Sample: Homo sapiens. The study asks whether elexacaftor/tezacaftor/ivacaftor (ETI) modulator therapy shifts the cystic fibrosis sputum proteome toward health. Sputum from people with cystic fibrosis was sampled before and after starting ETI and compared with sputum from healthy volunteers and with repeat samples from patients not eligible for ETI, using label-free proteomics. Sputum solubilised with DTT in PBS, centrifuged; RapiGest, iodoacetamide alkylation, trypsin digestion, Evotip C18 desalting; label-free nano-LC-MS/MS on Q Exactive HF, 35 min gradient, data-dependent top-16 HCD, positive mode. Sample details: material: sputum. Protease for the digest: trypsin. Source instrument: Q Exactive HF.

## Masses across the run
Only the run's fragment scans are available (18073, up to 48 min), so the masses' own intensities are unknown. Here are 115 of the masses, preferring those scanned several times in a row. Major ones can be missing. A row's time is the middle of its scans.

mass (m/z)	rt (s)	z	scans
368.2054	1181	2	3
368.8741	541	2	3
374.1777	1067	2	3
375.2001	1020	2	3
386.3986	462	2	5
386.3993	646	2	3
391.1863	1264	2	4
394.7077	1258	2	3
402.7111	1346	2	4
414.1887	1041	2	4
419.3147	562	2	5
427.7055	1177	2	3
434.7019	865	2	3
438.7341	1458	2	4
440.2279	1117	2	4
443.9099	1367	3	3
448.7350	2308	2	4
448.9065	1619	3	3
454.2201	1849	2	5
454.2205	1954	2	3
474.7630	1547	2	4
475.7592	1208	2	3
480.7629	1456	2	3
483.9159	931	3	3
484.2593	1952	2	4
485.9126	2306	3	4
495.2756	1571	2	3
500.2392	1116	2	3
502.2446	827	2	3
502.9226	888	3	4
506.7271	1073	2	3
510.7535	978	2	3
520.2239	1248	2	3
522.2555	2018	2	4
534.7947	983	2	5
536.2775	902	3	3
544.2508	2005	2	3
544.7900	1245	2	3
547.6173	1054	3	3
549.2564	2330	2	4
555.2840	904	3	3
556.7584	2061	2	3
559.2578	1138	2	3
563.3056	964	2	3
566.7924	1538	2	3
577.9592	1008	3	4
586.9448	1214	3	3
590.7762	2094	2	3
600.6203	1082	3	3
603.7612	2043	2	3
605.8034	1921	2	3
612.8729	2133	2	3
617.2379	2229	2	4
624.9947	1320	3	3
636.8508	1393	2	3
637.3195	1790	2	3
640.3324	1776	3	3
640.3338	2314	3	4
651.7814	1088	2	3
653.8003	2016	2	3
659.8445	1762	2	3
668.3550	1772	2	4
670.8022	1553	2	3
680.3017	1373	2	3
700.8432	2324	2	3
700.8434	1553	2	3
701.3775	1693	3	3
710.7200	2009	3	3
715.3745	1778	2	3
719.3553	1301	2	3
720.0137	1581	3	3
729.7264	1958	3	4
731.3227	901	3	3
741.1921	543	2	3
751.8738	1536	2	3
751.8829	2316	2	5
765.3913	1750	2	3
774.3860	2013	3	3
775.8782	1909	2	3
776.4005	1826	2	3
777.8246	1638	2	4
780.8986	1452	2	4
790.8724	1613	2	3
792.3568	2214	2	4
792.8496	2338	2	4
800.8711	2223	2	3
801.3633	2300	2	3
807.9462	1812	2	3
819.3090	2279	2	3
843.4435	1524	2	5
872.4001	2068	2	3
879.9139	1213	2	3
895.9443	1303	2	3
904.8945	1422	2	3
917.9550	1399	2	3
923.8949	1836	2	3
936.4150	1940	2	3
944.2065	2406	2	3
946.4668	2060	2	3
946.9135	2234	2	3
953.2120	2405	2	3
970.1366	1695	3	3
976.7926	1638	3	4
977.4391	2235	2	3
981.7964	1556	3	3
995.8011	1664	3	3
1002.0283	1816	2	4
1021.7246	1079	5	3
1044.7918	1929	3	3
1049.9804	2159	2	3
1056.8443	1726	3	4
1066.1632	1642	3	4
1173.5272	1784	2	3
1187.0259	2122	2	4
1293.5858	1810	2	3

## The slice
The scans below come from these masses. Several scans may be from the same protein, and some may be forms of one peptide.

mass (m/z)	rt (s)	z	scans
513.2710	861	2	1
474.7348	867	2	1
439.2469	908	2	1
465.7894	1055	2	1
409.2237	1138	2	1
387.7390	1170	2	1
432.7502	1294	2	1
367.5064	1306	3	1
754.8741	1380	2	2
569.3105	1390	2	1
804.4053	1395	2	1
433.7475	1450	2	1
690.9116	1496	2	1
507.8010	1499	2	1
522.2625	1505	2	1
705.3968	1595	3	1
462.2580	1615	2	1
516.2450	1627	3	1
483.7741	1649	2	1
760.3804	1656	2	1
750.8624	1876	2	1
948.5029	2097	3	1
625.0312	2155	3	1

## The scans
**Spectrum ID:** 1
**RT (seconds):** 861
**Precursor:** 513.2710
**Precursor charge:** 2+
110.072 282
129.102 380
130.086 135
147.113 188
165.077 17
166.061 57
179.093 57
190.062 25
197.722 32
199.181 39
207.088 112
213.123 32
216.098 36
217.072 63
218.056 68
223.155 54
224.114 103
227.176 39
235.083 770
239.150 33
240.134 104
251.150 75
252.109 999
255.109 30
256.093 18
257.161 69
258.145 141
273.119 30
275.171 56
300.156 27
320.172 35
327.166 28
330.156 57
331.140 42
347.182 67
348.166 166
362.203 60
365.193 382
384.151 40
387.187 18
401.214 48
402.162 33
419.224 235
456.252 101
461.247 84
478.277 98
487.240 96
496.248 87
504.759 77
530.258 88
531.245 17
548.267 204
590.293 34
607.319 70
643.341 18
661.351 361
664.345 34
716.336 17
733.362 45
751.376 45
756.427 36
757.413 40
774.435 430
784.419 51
Annotated peaks:
| m/z | ion |
|---|---|
| 147.113 | y1 +K |
| 275.171 | y2 +Q |
| 362.203 | y3 +S |
| 419.224 | y4 +G |
| 548.267 | y5 +E |
| 661.351 | y6 +I |
| 774.435 | y7 +L |
| 456.252 | y8++ +H |
| 252.109 | b2 +NH |
| 365.193 | b3 +L |
| 478.277 | b4 +I |
| 607.319 | b5 +E |
| 664.345 | b6 +G |
| 751.376 | b7 +S |
| 129.102 | y1-H2O |
| 130.086 | y1-NH3 |
| 257.161 | y2-H2O |
| 258.145 | y2-NH3 |
| 401.214 | y4-H2O |
| 530.258 | y5-H2O |
| 531.245 | y5-NH3 |
| 643.341 | y6-H2O |
| 756.427 | y7-H2O |
| 757.413 | y7-NH3 |
| 235.083 | b2-NH3 |
| 347.182 | b3-H2O |
| 348.166 | b3-NH3 |
| 461.247 | b4-NH3 |
| 590.293 | b5-NH3 |
| 733.362 | b7-H2O |
| 224.114 | a2 |
| 504.759 | precursor-NH3++ |
| 199.181 | internal LI-CO |
| 216.098 | internal SQ |
| 223.155 | internal HL-CO |
| 227.176 | internal LI |
| 251.150 | internal HL |
| 255.109 | internal GSQ-H2O |
| 273.119 | internal GSQ |
| 300.156 | internal IEG |
| 387.187 | internal IEGS |
| 402.162 | internal EGSQ |
| 110.072 | Imm-H |
Best hit: NHLIEGSQK - 99%

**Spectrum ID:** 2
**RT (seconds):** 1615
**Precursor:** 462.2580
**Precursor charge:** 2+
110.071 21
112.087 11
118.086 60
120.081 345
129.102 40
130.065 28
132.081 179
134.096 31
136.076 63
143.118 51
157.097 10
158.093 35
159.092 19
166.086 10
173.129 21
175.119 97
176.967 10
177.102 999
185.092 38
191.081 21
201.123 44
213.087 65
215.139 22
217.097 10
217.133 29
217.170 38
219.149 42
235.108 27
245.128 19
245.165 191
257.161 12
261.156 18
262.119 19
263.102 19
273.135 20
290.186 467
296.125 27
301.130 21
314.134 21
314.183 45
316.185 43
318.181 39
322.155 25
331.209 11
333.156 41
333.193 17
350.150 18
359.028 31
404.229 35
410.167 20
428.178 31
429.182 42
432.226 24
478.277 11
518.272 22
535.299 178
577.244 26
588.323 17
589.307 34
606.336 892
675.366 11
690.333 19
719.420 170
Annotated peaks:
| m/z | ion |
|---|---|
| 175.119 | y1 +R |
| 331.209 | y3 +GV |
| 478.277 | y4 +F |
| 535.299 | y5 +G |
| 606.336 | y6 +A |
| 719.420 | y7 +I |
| 318.181 | b2 +[Carbamidomethyl]-FI |
| 158.093 | y1-NH3 |
| 257.161 | y2-NH3 |
| 314.183 | y3-NH3 |
| 518.272 | y5-NH3 |
| 589.307 | y6-NH3 |
| 177.102 | a1 |
| 290.186 | a2 |
| 129.102 | internal GV-CO |
| 157.097 | internal GV |
| 262.119 | internal GFG |
| 333.156 | internal AGFG |
| 112.087 | Imm-R-NH3 |
| 120.081 | Imm-F |
Best hit: [Carbamidomethyl]-FIAGFGVR - 85%

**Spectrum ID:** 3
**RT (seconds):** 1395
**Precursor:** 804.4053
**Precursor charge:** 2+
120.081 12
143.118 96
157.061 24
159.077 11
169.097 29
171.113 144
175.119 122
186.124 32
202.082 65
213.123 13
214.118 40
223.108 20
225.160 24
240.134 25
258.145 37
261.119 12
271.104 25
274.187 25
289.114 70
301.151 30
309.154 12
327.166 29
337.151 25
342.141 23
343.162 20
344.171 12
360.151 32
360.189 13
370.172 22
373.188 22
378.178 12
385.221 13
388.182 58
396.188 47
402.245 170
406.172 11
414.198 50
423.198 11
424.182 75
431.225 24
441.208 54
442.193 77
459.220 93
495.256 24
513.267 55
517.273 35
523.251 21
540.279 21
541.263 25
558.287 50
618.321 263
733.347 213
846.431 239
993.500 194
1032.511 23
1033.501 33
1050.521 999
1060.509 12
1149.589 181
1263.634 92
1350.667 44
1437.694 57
Annotated peaks:
| m/z | ion |
|---|---|
| 175.119 | y1 +R |
| 274.187 | y2 +V |
| 402.245 | y3 +Q |
| 517.273 | y4 +D |
| 618.321 | y5 +T |
| 733.347 | y6 +D |
| 846.431 | y7 +I |
| 993.500 | y8 +F |
| 1050.521 | y9 +G |
| 1149.589 | y10 +V |
| 1263.634 | y11 +N |
| 1350.667 | y12 +S |
| 1437.694 | y13 +S |
| 171.113 | b2 +VA |
| 258.145 | b3 +S |
| 459.220 | b5 +SN |
| 558.287 | b6 +V |
| 385.221 | y3-NH3 |
| 1032.511 | y9-H2O |
| 1033.501 | y9-NH3 |
| 240.134 | b3-H2O |
| 327.166 | b4-H2O |
| 441.208 | b5-H2O |
| 442.193 | b5-NH3 |
| 540.279 | b6-H2O |
| 541.263 | b6-NH3 |
| 143.118 | a2 |
| 431.225 | a5 |
| 159.077 | internal AS |
| 186.124 | internal NV-CO |
| 202.082 | internal SN |
| 214.118 | internal NV |
| 271.104 | internal SSN-H2O |
| 289.114 | internal SSN |
| 301.151 | internal SNV |
| 343.162 | internal DQV |
| 360.151 | internal ASSN |
| 388.182 | internal SSNV |
| 120.081 | Imm-F |
Best hit: VASSNVGFIDTDQVR - 99%

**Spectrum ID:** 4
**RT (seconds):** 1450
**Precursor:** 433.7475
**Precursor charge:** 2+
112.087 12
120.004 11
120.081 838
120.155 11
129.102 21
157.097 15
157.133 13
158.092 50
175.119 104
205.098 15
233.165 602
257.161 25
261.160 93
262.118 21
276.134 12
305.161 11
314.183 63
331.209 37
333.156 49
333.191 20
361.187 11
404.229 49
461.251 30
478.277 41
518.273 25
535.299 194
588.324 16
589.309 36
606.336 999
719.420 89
Against scan 2, this peptide measures about 57.02 Da lighter. Recurring here: scan 2's y1, y3, y4, y5, y6 and y7. Shifted by that mass: scan 2's b2 to 261.160.
Annotated peaks:
| m/z | ion |
|---|---|
| 175.119 | y1 +R |
| 331.209 | y3 +GV |
| 478.277 | y4 +F |
| 535.299 | y5 +G |
| 606.336 | y6 +A |
| 719.420 | y7 +I |
| 261.160 | b2 +FI |
| 158.092 | y1-NH3 |
| 257.161 | y2-NH3 |
| 461.251 | y4-NH3 |
| 589.309 | y6-NH3 |
| 314.183 | b3-H2O |
| 518.273 | b5-H2O |
| 233.165 | a2 |
| 129.102 | internal GV-CO |
| 157.097 | internal GV |
| 205.098 | internal GF |
| 262.118 | internal GFG |
| 276.134 | internal AGF |
| 333.156 | internal AGFG |
| 361.187 | internal GFGV |
| 112.087 | Imm-R-NH3 |
| 120.081 | Imm-F |
Best hit: FIAGFGVR - 99%

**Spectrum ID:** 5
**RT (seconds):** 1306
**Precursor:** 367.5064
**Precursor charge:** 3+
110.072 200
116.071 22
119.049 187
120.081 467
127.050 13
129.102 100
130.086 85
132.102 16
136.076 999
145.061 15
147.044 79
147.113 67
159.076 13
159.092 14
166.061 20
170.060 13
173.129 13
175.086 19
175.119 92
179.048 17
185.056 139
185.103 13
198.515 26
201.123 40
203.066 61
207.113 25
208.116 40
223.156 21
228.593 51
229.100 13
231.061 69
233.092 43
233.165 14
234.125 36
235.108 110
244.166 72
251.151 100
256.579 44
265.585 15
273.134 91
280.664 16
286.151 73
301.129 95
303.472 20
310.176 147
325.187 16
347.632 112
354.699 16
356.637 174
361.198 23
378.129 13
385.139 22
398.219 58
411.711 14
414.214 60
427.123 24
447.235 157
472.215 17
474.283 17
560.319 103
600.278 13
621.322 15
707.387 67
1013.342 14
Annotated peaks:
| m/z | ion |
|---|---|
| 147.113 | y1 +K |
| 310.176 | y2 +Y |
| 447.235 | y3 +H |
| 560.319 | y4 +L |
| 280.664 | y4++ |
| 707.387 | y5 +F |
| 411.711 | y6++ +D |
| 129.102 | y1-H2O |
| 130.086 | y1-NH3 |
| 203.066 | internal DD-CO |
| 223.156 | internal LH-CO |
| 231.061 | internal DD |
| 251.151 | internal LH |
| 273.134 | internal HY-CO |
| 301.129 | internal HY |
| 378.129 | internal DDF |
| 398.219 | internal FLH |
| 414.214 | internal LHY |
| 110.072 | Imm-H |
| 120.081 | Imm-F |
| 136.076 | Imm-Y |
Best hit: YDDFLHYK - 99%

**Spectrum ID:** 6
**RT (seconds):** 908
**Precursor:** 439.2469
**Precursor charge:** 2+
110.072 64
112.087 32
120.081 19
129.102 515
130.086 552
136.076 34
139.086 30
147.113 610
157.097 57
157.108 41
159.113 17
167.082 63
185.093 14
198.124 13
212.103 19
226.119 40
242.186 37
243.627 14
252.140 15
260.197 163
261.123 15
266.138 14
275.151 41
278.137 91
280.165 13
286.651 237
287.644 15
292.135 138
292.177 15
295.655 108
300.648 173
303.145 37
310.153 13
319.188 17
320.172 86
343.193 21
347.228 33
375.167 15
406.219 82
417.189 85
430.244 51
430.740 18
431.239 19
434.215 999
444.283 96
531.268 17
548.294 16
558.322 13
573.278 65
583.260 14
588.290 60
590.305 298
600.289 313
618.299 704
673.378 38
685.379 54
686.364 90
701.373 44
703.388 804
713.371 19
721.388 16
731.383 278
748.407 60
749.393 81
Annotated peaks:
| m/z | ion |
|---|---|
| 147.113 | y1 +K |
| 260.197 | y2 +L |
| 347.228 | y3 +S |
| 444.283 | y4 +P |
| 558.322 | y5 +N |
| 320.172 | b2 +YR |
| 434.215 | b3 +N |
| 531.268 | b4 +P |
| 266.138 | b4++ |
| 618.299 | b5 +S |
| 731.383 | b6 +L |
| 129.102 | y1-H2O |
| 130.086 | y1-NH3 |
| 242.186 | y2-H2O |
| 303.145 | b2-NH3 |
| 417.189 | b3-NH3 |
| 600.289 | b5-H2O |
| 300.648 | b5-H2O++ |
| 713.371 | b6-H2O |
| 292.177 | a2 |
| 406.219 | a3 |
| 590.305 | a5 |
| 703.388 | a6 |
| 430.244 | precursor-H2O++ |
| 430.740 | precursor-NH3++ |
| 157.097 | internal PS-CO |
| 167.082 | internal PS-H2O |
| 185.093 | internal PS |
| 212.103 | internal NP |
| 112.087 | Imm-R-NH3 |
| 136.076 | Imm-Y |
| 431.239 | precursor-NH3++ isotope |
Best hit: YRNPSLK - 95%; else RYNPSLK - 5%

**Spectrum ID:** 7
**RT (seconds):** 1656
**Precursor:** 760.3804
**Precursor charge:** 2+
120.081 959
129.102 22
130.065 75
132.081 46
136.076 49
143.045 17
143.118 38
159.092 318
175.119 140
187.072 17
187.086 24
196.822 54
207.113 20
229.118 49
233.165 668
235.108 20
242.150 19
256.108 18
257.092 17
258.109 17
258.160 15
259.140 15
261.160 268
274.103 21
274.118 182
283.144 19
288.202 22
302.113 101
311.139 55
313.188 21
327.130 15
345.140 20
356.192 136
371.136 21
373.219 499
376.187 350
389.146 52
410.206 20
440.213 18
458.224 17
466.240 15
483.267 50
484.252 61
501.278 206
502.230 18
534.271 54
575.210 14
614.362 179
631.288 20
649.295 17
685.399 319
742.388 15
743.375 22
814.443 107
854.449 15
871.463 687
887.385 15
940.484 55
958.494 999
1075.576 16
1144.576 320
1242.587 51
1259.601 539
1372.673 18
Annotated peaks:
| m/z | ion |
|---|---|
| 175.119 | y1 +R |
| 373.219 | y3 +PT |
| 501.278 | y4 +Q |
| 614.362 | y5 +L |
| 685.399 | y6 +A |
| 814.443 | y7 +E |
| 871.463 | y8 +G |
| 958.494 | y9 +S |
| 1144.576 | y10 +W |
| 1259.601 | y11 +D |
| 1372.673 | y12 +L |
| 261.160 | b2 +FL |
| 376.187 | b3 +D |
| 649.295 | b5 +WS |
| 259.140 | y2-NH3 |
| 356.192 | y3-NH3 |
| 483.267 | y4-H2O |
| 484.252 | y4-NH3 |
| 940.484 | y9-H2O |
| 631.288 | b5-H2O |
| 233.165 | a2 |
| 187.072 | internal GE |
| 229.118 | internal LD |
| 242.150 | internal LQ |
| 256.108 | internal WS-H2O |
| 258.109 | internal GEA |
| 274.103 | internal SGE |
| 274.118 | internal WS |
| 302.113 | internal DW |
| 313.188 | internal ALQ |
| 345.140 | internal SGEA |
| 371.136 | internal DWS-H2O |
| 389.146 | internal DWS |
| 502.230 | internal LDWS |
| 120.081 | Imm-F |
| 159.092 | Imm-W |
Best hit: FLDWSGEALQPTR - 99%

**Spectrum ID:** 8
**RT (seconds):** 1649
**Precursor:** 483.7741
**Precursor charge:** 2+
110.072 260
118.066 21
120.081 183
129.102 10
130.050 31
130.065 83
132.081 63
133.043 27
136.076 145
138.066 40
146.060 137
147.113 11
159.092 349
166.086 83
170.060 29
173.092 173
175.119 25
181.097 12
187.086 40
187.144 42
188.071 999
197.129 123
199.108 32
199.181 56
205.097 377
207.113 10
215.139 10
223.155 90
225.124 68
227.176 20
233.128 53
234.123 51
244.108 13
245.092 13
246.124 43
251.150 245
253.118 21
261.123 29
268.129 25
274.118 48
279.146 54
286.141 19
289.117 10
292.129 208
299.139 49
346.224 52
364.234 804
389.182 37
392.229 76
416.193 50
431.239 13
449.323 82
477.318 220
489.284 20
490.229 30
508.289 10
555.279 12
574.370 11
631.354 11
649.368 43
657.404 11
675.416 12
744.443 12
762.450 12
Annotated peaks:
| m/z | ion |
|---|---|
| 205.097 | y1 +W |
| 292.129 | y2 +S |
| 490.229 | y4 +PT |
| 227.176 | b2 +IL |
| 364.234 | b3 +H |
| 477.318 | b4 +L |
| 574.370 | b5 +P |
| 675.416 | b6 +T |
| 762.450 | b7 +S |
| 187.086 | y1-H2O |
| 274.118 | y2-H2O |
| 346.224 | b3-H2O |
| 657.404 | b6-H2O |
| 744.443 | b7-H2O |
| 199.181 | a2 |
| 449.323 | a4 |
| 181.097 | internal PT-H2O |
| 199.108 | internal PT |
| 223.155 | internal LH-CO |
| 251.150 | internal LH |
| 268.129 | internal PTS-H2O |
| 286.141 | internal PTS |
| 110.072 | Imm-H |
| 159.092 | Imm-W |
Best hit: ILHLPTSW - 99%

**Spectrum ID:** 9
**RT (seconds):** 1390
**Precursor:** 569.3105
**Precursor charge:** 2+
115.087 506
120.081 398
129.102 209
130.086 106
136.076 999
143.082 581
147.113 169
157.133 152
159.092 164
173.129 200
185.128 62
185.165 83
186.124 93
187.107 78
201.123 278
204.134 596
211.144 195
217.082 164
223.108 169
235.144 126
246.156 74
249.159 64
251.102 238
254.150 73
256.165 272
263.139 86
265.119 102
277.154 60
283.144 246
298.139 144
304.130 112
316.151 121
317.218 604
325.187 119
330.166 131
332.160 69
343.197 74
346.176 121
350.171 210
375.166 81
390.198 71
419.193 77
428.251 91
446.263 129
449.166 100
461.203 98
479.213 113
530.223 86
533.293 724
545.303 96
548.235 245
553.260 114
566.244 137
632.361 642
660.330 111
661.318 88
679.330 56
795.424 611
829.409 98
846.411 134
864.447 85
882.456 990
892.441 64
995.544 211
Annotated peaks:
| m/z | ion |
|---|---|
| 147.113 | y1 +K |
| 204.134 | y2 +G |
| 317.218 | y3 +I |
| 446.263 | y4 +E |
| 533.293 | y5 +S |
| 632.361 | y6 +V |
| 795.424 | y7 +Y |
| 882.456 | y8 +S |
| 995.544 | y9 +L |
| 143.082 | b2 +AA |
| 256.165 | b3 +L |
| 343.197 | b4 +S |
| 129.102 | y1-H2O |
| 130.086 | y1-NH3 |
| 186.124 | y2-H2O |
| 187.107 | y2-NH3 |
| 428.251 | y4-H2O |
| 864.447 | y8-H2O |
| 325.187 | b4-H2O |
| 115.087 | a2 |
| 157.133 | internal AL-CO |
| 173.129 | internal LS-CO |
| 185.128 | internal AL |
| 201.123 | internal LS |
| 217.082 | internal SE |
| 223.108 | internal SY-CO |
| 235.144 | internal YV-CO |
| 251.102 | internal SY |
| 263.139 | internal YV |
| 298.139 | internal VSE-H2O |
| 316.151 | internal VSE |
| 330.166 | internal SEI |
| 332.160 | internal SYV-H2O |
| 350.171 | internal SYV |
| 479.213 | internal YVSE |
| 136.076 | Imm-Y |
Best hit: AALSYVSEIGK - 99%

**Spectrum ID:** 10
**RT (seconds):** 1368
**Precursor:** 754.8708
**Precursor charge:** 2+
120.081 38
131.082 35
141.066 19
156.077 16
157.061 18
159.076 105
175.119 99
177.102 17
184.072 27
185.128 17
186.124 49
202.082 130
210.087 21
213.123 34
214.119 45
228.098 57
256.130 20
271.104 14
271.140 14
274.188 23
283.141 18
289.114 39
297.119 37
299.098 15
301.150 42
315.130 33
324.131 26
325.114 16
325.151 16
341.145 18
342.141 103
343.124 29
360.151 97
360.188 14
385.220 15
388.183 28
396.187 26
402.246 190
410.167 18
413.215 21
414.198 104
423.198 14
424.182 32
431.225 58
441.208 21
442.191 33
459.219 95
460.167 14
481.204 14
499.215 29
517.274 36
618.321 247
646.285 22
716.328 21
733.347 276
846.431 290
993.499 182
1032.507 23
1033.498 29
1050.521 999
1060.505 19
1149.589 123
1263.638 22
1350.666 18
Relative to scan 3, the neutral mass is about 99.07 Da lighter. Recurring here: that scan's y5, y6, y7, y8, y9, y10, y11 and y12. Shifted by that mass: that scan's b3 to 159.076 (b2 here), b5 to 360.151 (b4 here), b6 to 459.219 (b5 here).
Annotated peaks:
| m/z | ion |
|---|---|
| 175.119 | y1 +R |
| 274.188 | y2 +V |
| 402.246 | y3 +Q |
| 517.274 | y4 +D |
| 618.321 | y5 +T |
| 733.347 | y6 +D |
| 846.431 | y7 +I |
| 993.499 | y8 +F |
| 1050.521 | y9 +G |
| 1149.589 | y10 +V |
| 1263.638 | y11 +N |
| 1350.666 | y12 +S |
| 159.076 | b2 +AS |
| 360.151 | b4 +SN |
| 459.219 | b5 +V |
| 385.220 | y3-NH3 |
| 1032.507 | y9-H2O |
| 1033.498 | y9-NH3 |
| 141.066 | b2-H2O |
| 228.098 | b3-H2O |
| 342.141 | b4-H2O |
| 343.124 | b4-NH3 |
| 441.208 | b5-H2O |
| 442.191 | b5-NH3 |
| 499.215 | b6-NH3 |
| 646.285 | b7-NH3 |
| 131.082 | a2 |
| 431.225 | a5 |
| 184.072 | internal SN-H2O |
| 186.124 | internal NV-CO |
| 202.082 | internal SN |
| 214.119 | internal NV |
| 271.104 | internal SSN-H2O |
| 271.140 | internal NVG |
| 283.141 | internal SNV-H2O |
| 289.114 | internal SSN |
| 301.150 | internal SNV |
| 388.183 | internal SSNV |
| 460.167 | internal DTDQ |
| 120.081 | Imm-F |
Best hit: ASSNVGFIDTDQVR - 99%

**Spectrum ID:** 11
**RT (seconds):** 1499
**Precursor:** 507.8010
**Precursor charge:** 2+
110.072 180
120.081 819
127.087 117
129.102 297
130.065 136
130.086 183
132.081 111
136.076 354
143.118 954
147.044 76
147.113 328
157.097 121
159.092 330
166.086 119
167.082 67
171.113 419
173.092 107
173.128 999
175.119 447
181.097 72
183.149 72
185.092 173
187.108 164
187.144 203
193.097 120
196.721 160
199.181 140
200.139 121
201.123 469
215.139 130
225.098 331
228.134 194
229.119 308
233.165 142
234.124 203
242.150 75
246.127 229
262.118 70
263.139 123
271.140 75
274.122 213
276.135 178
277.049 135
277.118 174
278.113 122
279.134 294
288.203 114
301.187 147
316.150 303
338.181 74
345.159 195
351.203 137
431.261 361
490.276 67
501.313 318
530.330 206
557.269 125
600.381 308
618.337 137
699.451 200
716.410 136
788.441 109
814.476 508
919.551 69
Annotated peaks:
| m/z | ion |
|---|---|
| 175.119 | y1 +R |
| 288.203 | y2 +L |
| 501.313 | y4 +VN |
| 600.381 | y5 +V |
| 699.451 | y6 +V |
| 814.476 | y7 +D |
| 201.123 | b2 +SL |
| 316.150 | b3 +D |
| 173.128 | a2 |
Best hit: SLDVVVNLR - 99%

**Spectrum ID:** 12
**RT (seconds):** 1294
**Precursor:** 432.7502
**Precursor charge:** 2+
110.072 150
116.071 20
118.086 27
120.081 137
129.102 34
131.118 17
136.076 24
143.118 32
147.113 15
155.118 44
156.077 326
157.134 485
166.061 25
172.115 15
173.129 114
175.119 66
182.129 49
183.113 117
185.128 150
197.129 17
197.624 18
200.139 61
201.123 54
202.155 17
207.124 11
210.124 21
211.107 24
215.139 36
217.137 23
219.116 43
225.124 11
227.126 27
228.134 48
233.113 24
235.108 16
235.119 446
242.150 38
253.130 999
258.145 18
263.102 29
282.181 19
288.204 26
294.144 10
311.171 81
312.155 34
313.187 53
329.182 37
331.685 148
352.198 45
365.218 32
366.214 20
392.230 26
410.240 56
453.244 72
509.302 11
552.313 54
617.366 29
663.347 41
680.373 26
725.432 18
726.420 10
Annotated peaks:
| m/z | ion |
|---|---|
| 156.077 | y1 +H |
| 253.130 | y2 +P |
| 352.198 | y3 +V |
| 453.244 | y4 +T |
| 227.126 | y4++ |
| 552.313 | y5 +V |
| 680.373 | y6 +Q |
| 185.128 | b2 +AL |
| 313.187 | b3 +Q |
| 235.119 | y2-H2O |
| 663.347 | y6-NH3 |
| 331.685 | y6-H2O++ |
| 157.134 | a2 |
| 173.129 | internal VT-CO |
| 183.113 | internal VT-H2O |
| 197.129 | internal VP |
| 200.139 | internal QV-CO |
| 201.123 | internal VT |
| 228.134 | internal QV |
| 242.150 | internal LQ |
| 311.171 | internal QVT-H2O |
| 329.182 | internal QVT |
| 110.072 | Imm-H |
Best hit: ALQVTVPH - 99%

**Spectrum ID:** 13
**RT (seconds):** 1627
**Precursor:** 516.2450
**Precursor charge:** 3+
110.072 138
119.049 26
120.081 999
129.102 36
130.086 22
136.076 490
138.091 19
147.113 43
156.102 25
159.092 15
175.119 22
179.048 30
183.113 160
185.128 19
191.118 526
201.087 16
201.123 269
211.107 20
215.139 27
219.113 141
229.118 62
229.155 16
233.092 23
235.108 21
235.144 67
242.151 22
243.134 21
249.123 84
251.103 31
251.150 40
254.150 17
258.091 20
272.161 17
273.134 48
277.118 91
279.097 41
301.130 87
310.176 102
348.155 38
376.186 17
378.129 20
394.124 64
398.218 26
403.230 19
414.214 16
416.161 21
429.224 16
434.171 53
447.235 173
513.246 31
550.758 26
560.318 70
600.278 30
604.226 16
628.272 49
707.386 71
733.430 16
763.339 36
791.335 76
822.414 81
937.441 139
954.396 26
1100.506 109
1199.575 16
Compared with scan 5, this peptide measures about 446.22 Da heavier. Shared peaks include scan 5's y1, y2, y3, y4 and y5.
Annotated peaks:
| m/z | ion |
|---|---|
| 147.113 | y1 +K |
| 310.176 | y2 +Y |
| 447.235 | y3 +H |
| 560.318 | y4 +L |
| 707.386 | y5 +F |
| 822.414 | y6 +D |
| 937.441 | y7 +D |
| 550.758 | y8++ +Y |
| 1199.575 | y9 +V |
| 219.113 | b2 +AF |
| 348.155 | b3 +E |
| 129.102 | y1-H2O |
| 130.086 | y1-NH3 |
| 429.224 | y3-H2O |
| 191.118 | a2 |
| 201.123 | internal EV-CO |
| 211.107 | internal EV-H2O |
| 229.118 | internal EV |
| 249.123 | internal FE-CO |
| 251.103 | internal YD-CO |
| 251.150 | internal LH |
| 273.134 | internal HY-CO |
| 277.118 | internal FE |
| 279.097 | internal YD |
| 301.130 | internal HY |
| 376.186 | internal FEV |
| 378.129 | internal DDF |
| 394.124 | internal YDD |
| 398.218 | internal FLH |
| 414.214 | internal LHY |
| 513.246 | internal DFLH |
| 110.072 | Imm-H |
| 120.081 | Imm-F |
| 136.076 | Imm-Y |
Best hit: AFEVYDDFLHYK - 99%

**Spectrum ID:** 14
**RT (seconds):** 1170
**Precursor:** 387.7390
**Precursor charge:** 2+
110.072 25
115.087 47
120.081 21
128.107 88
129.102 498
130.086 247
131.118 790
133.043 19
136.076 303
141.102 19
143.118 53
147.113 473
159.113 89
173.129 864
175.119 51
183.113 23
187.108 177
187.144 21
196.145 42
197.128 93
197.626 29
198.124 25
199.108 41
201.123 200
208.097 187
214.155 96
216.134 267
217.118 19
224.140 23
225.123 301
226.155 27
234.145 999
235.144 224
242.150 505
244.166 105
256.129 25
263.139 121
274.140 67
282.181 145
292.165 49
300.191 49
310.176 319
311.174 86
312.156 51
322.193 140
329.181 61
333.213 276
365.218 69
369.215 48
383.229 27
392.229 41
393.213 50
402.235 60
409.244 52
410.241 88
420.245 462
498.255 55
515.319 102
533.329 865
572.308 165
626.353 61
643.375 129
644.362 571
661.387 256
Annotated peaks:
| m/z | ion |
|---|---|
| 147.113 | y1 +K |
| 234.145 | y2 +S |
| 333.213 | y3 +V |
| 420.245 | y4 +S |
| 533.329 | y5 +L |
| 661.387 | y6 +Q |
| 242.150 | b2 +LQ |
| 129.102 | y1-H2O |
| 130.086 | y1-NH3 |
| 216.134 | y2-H2O |
| 217.118 | y2-NH3 |
| 402.235 | y4-H2O |
| 515.319 | y5-H2O |
| 643.375 | y6-H2O |
| 644.362 | y6-NH3 |
| 322.193 | y6-H2O++ |
| 224.140 | b2-H2O |
| 225.123 | b2-NH3 |
| 214.155 | a2 |
| 159.113 | internal SV-CO |
| 173.129 | internal LS-CO |
| 183.113 | internal LS-H2O |
| 187.108 | internal SV |
| 201.123 | internal LS |
| 256.129 | internal SVS-H2O |
| 274.140 | internal SVS |
| 282.181 | internal LSV-H2O |
| 300.191 | internal LSV |
| 311.174 | internal QLS-H2O |
| 329.181 | internal QLS |
Best hit: LQLSVSK - 99%

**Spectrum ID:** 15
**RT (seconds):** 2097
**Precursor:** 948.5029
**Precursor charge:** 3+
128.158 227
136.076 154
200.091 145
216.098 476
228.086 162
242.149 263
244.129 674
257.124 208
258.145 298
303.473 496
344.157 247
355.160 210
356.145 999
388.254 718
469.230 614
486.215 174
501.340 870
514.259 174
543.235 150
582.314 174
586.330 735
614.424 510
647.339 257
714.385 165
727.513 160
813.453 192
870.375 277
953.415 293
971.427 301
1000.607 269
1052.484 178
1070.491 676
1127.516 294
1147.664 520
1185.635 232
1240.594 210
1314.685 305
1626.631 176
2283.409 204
Annotated peaks:
| m/z | ion |
|---|---|
| 388.254 | y3 +LQK |
| 501.340 | y4 +L |
| 614.424 | y5 +L |
| 727.513 | y6 +L |
| 1000.607 | y9 +DSA |
| 1147.664 | y10 +F |
| 870.375 | b9 |
| 971.427 | b10 +T |
| 486.215 | b10++ |
| 1070.491 | b11 +V |
| 1127.516 | b12 +G |
| 1240.594 | b13 +L |
| 258.145 | y2-NH3 |
| 953.415 | b10-H2O |
| 1052.484 | b11-H2O |
| 216.098 | internal SQ |
| 242.149 | internal QL |
| 257.124 | internal QQ |
| 344.157 | internal SQQ |
Best hit: HVGTEGSMATVGLSQQLFDSALLLLQK - 90%

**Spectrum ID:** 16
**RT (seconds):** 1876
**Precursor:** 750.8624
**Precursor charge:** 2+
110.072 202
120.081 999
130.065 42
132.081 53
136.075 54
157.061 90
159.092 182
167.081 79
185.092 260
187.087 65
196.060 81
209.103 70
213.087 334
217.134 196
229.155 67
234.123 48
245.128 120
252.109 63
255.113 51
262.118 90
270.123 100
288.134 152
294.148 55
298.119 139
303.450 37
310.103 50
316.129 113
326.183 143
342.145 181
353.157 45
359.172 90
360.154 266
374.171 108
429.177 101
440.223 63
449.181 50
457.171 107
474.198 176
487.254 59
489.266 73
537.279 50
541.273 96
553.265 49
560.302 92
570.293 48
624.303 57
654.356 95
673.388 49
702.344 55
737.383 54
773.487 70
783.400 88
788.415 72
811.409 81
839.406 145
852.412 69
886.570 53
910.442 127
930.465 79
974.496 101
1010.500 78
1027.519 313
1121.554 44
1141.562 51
Annotated peaks:
| m/z | ion |
|---|---|
| 326.183 | y3 +HAV |
| 440.223 | y4 +N |
| 541.273 | y5 +T |
| 654.356 | y6 +L |
| 783.400 | y7 +E |
| 930.465 | y8 +F |
| 1027.519 | y9 +P |
| 1141.562 | y10 +N |
| 213.087 | b2 +DP |
| 360.154 | b3 +F |
| 474.198 | b4 +N |
| 1010.500 | y9-NH3 |
| 342.145 | b3-H2O |
| 457.171 | b4-NH3 |
| 185.092 | a2 |
| 209.103 | internal HA |
| 217.134 | internal PF-CO |
| 234.123 | internal FN-CO |
| 245.128 | internal PF |
| 252.109 | internal NH |
| 262.118 | internal FN |
| 353.157 | internal TNH |
| 359.172 | internal PFN |
| 374.171 | internal PFE |
| 487.254 | internal PFEL |
| 702.344 | internal PFELTN |
| 110.072 | Imm-H |
| 120.081 | Imm-F |
Best hit: DPFNPFELTNHAV - 99%

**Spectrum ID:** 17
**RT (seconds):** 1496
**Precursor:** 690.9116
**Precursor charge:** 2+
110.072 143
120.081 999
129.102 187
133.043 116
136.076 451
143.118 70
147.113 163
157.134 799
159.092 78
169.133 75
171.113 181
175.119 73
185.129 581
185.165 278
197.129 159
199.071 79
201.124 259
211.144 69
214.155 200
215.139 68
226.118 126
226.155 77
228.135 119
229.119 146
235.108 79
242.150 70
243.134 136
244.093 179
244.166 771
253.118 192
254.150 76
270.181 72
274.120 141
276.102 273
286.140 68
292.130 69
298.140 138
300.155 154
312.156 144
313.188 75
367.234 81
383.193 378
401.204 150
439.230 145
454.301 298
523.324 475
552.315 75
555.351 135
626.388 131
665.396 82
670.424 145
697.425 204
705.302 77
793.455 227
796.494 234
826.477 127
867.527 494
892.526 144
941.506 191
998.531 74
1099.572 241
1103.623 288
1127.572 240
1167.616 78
Annotated peaks:
| m/z | ion |
|---|---|
| 147.113 | y1 +K |
| 244.166 | y2 +P |
| 454.301 | y4 +PI |
| 555.351 | y5 +T |
| 626.388 | y6 +A |
| 697.425 | y7 +A |
| 796.494 | y8 +V |
| 867.527 | y9 +A |
| 185.129 | b2 +AI |
| 401.204 | b4 +ES |
| 129.102 | y1-H2O |
| 226.155 | y2-H2O |
| 383.193 | b4-H2O |
| 157.134 | a2 |
| 242.150 | internal AVA |
| 313.188 | internal AVAA |
Best hit: AIESIAVAATPIPK - 90%

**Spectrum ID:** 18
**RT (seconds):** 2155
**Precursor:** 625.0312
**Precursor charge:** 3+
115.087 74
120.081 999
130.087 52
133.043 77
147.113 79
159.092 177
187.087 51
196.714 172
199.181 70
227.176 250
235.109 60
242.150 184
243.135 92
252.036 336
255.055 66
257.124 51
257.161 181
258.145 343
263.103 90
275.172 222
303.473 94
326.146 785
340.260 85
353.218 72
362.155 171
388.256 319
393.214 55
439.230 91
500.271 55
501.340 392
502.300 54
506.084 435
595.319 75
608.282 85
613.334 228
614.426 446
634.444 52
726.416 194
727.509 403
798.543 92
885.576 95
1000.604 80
Compared with scan 15, the neutral mass is about 970.42 Da lighter. The peaks in common include that scan's y3, y4, y5, y6 and y9.
Annotated peaks:
| m/z | ion |
|---|---|
| 147.113 | y1 +K |
| 275.172 | y2 +Q |
| 388.256 | y3 +L |
| 501.340 | y4 +L |
| 614.426 | y5 +L |
| 727.509 | y6 +L |
| 798.543 | y7 +A |
| 885.576 | y8 +S |
| 1000.604 | y9 +D |
| 613.334 | b6 |
| 726.416 | b7 +L |
| 130.087 | y1-NH3 |
| 257.161 | y2-H2O |
| 258.145 | y2-NH3 |
| 595.319 | b6-H2O |
| 199.181 | internal LL-CO |
| 227.176 | internal LL |
| 235.109 | internal FD-CO |
| 242.150 | internal QL |
| 257.124 | internal QQ |
| 263.103 | internal FD |
| 340.260 | internal LLL |
| 120.081 | Imm-F |
Best hit: VGLSQQLFDSALLLLQK - 99%

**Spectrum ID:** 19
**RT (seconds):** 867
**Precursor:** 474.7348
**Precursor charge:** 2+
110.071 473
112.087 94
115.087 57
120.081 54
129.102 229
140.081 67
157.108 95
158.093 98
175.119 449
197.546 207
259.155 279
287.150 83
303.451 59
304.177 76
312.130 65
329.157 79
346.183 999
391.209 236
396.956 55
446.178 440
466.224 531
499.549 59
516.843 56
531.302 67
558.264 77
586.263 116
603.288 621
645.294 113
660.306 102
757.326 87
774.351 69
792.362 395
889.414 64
Annotated peaks:
| m/z | ion |
|---|---|
| 175.119 | y1 +R |
| 346.183 | y3 +GN |
| 558.264 | y5 +PD |
| 645.294 | y6 +S |
| 792.362 | y7 +F |
| 304.177 | b2 +RF |
| 391.209 | b3 +S |
| 603.288 | b5 +PD |
| 660.306 | b6 +G |
| 774.351 | b7 +N |
| 157.108 | y1-H2O |
| 158.093 | y1-NH3 |
| 329.157 | y3-NH3 |
| 287.150 | b2-NH3 |
| 586.263 | b5-NH3 |
| 757.326 | b7-NH3 |
| 466.224 | precursor-NH3++ |
| 112.087 | Imm-R-NH3 |
| 120.081 | Imm-F |
Best hit: RFSPDGNR - 99%

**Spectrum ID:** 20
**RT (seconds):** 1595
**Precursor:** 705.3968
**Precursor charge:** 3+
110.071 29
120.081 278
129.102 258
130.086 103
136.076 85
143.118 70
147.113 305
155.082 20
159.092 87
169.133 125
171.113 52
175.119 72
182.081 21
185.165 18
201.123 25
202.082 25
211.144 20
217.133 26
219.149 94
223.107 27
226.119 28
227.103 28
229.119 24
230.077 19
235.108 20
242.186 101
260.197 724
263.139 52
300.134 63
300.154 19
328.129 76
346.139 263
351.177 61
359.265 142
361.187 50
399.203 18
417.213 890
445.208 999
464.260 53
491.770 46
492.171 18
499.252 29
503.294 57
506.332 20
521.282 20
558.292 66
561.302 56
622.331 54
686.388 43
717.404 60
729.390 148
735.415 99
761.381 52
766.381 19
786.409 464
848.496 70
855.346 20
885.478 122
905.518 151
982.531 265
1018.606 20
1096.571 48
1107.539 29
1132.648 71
Annotated peaks:
| m/z | ion |
|---|---|
| 175.119 | y1 +R |
| 503.294 | y4 +SQI |
| 729.390 | y6 +PE |
| 786.409 | y7 +G |
| 885.478 | y8 +V |
| 982.531 | y9 +P |
| 491.770 | y9++ |
| 1096.571 | y10 +N |
| 351.177 | b3 +NVH |
| 464.260 | b4 +L |
| 521.282 | b5 +G |
| 622.331 | b6 +T |
| 735.415 | b7 +L |
| 848.496 | b8 +I |
| 905.518 | b9 +G |
| 1018.606 | b10 +L |
| 1132.648 | b11 +N |
| 717.404 | b7-H2O |
| 110.071 | Imm-H |
Best hit: NVHLGTLIGLNPVGPESQIR - 99%

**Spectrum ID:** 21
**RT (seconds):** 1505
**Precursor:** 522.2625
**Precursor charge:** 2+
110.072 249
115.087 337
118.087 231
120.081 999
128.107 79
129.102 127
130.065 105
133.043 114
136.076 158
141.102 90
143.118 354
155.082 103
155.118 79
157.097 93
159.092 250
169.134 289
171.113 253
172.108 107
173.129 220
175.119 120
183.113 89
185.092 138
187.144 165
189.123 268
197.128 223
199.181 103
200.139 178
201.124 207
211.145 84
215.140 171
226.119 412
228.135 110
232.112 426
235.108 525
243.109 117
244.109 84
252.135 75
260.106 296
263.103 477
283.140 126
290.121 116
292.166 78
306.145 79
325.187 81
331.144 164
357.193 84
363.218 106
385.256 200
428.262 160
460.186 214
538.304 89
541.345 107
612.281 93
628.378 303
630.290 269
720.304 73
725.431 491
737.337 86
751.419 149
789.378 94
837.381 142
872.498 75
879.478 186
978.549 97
Annotated peaks:
| m/z | ion |
|---|---|
| 118.087 | y1 +V |
| 189.123 | y2 +A |
| 260.106 | b2 +C[Carbamidomethyl]V |
| 331.144 | b3 +A |
| 460.186 | b4 +E |
| 630.290 | b6 +LG |
| 171.113 | y2-H2O |
| 612.281 | b6-H2O |
| 133.043 | a1 |
| 232.112 | a2 |
Best hit: C[Carbamidomethyl]VAELGPQAV - 99%

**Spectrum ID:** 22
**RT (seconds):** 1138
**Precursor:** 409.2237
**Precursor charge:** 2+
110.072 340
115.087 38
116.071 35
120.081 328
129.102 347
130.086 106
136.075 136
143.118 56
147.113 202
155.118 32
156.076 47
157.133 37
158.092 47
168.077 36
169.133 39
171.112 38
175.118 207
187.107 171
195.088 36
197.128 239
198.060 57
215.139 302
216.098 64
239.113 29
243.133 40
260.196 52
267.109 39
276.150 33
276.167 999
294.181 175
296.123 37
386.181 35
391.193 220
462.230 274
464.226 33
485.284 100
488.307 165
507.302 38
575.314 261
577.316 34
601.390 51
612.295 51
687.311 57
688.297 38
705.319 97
Annotated peaks:
| m/z | ion |
|---|---|
| 175.118 | y1 +R |
| 276.167 | y2 +T |
| 391.193 | y3 +D |
| 462.230 | y4 +A |
| 575.314 | y5 +L |
| 243.133 | b2 +EL |
| 158.092 | y1-NH3 |
| 215.139 | a2 |
Best hit: ELLADTR - 99%

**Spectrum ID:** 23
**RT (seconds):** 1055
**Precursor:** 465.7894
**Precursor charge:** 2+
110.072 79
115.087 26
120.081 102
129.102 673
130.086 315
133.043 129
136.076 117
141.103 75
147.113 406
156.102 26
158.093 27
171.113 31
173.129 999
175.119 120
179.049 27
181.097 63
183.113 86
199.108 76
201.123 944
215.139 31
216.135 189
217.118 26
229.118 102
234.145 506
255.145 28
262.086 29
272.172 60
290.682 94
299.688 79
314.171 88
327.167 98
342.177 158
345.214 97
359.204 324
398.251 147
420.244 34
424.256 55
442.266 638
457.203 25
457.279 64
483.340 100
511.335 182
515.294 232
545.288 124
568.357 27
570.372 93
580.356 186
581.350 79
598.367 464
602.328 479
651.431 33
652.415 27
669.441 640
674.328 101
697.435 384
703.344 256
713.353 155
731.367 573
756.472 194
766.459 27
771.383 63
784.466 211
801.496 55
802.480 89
Against scan 14, this peptide measures about 156.10 Da heavier. Recurring here: that scan's y1, y2 and y4. Moved by the same mass: scan 14's b2 to 398.251 (b3 here).
Annotated peaks:
| m/z | ion |
|---|---|
| 147.113 | y1 +K |
| 234.145 | y2 +S |
| 420.244 | y4 +SV |
| 398.251 | b3 +RLQ |
| 511.335 | b4 +L |
| 598.367 | b5 +S |
| 299.688 | b5++ |
| 697.435 | b6 +V |
| 784.466 | b7 +S |
| 129.102 | y1-H2O |
| 130.086 | y1-NH3 |
| 216.135 | y2-H2O |
| 217.118 | y2-NH3 |
| 580.356 | b5-H2O |
| 290.682 | b5-H2O++ |
| 766.459 | b7-H2O |
| 483.340 | a4 |
| 570.372 | a5 |
| 669.441 | a6 |
| 756.472 | a7 |
| 457.279 | precursor-NH3++ |
| 442.266 | internal LQLS |
Best hit: RLQLSVSK - 98%

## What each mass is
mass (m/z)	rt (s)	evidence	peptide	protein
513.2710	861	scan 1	NHLIEGSQK	SCGB3A1
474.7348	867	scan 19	RFSPDGNR	WDR1
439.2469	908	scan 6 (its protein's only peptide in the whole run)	YRNPSLK	MNAT1 (rests on one peptide)
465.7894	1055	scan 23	RLQLSVSK	BPIFB2
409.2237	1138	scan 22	ELLADTR	BPIFB2
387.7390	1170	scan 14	LQLSVSK	BPIFB2
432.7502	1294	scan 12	ALQVTVPH	BPIFB2
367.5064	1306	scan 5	YDDFLHYK	CTSC
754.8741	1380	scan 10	ASSNVGFIDTDQVR	BPIFB2
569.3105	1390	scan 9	AALSYVSEIGK	BPIFB2
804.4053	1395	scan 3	VASSNVGFIDTDQVR	BPIFB2
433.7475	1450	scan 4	FIAGFGVR	BPIFB2
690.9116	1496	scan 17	AIESIAVAATPIPK	CTSC
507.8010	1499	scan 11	SLDVVVNLR	BPIFB2
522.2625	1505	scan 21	C[Carbamidomethyl]VAELGPQAV	SCGB3A1
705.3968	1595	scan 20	NVHLGTLIGLNPVGPESQIR	BPIFB2
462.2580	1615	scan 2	[Carbamidomethyl]-FIAGFGVR	BPIFB2
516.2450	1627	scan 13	AFEVYDDFLHYK	CTSC
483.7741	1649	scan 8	ILHLPTSW	CTSC
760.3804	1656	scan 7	FLDWSGEALQPTR	BPIFB2
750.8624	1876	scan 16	DPFNPFELTNHAV	CTSC
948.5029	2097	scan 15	HVGTEGSMATVGLSQQLFDSALLLLQK	BPIFB2
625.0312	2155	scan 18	VGLSQQLFDSALLLLQK	BPIFB2

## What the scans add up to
- Scans 1 and 21: 2 peptides of Secretoglobin family 3A member 1 (SCGB3A1, Q96QR1). These scans cover residues 69-87 of its 104 residues.
- Scans 2, 3, 4, 7, 9, 10, 11, 12, 14, 15, 18, 20, 22 and 23: 13 peptides of BPI fold-containing family B member 2 (BPIFB2, Q8N4F0). These scans cover residues 32-42, 48-68, 83-90, 115-121, 185-204, 247-273, 357-372 and 389-403 of its 458 residues.
- Scans 5, 8, 13, 16 and 17: 5 peptides of Dipeptidyl peptidase 1 (CTSC, P53634). These scans cover residues 228-235, 373-384, 395-407 and 449-462 of its 463 residues.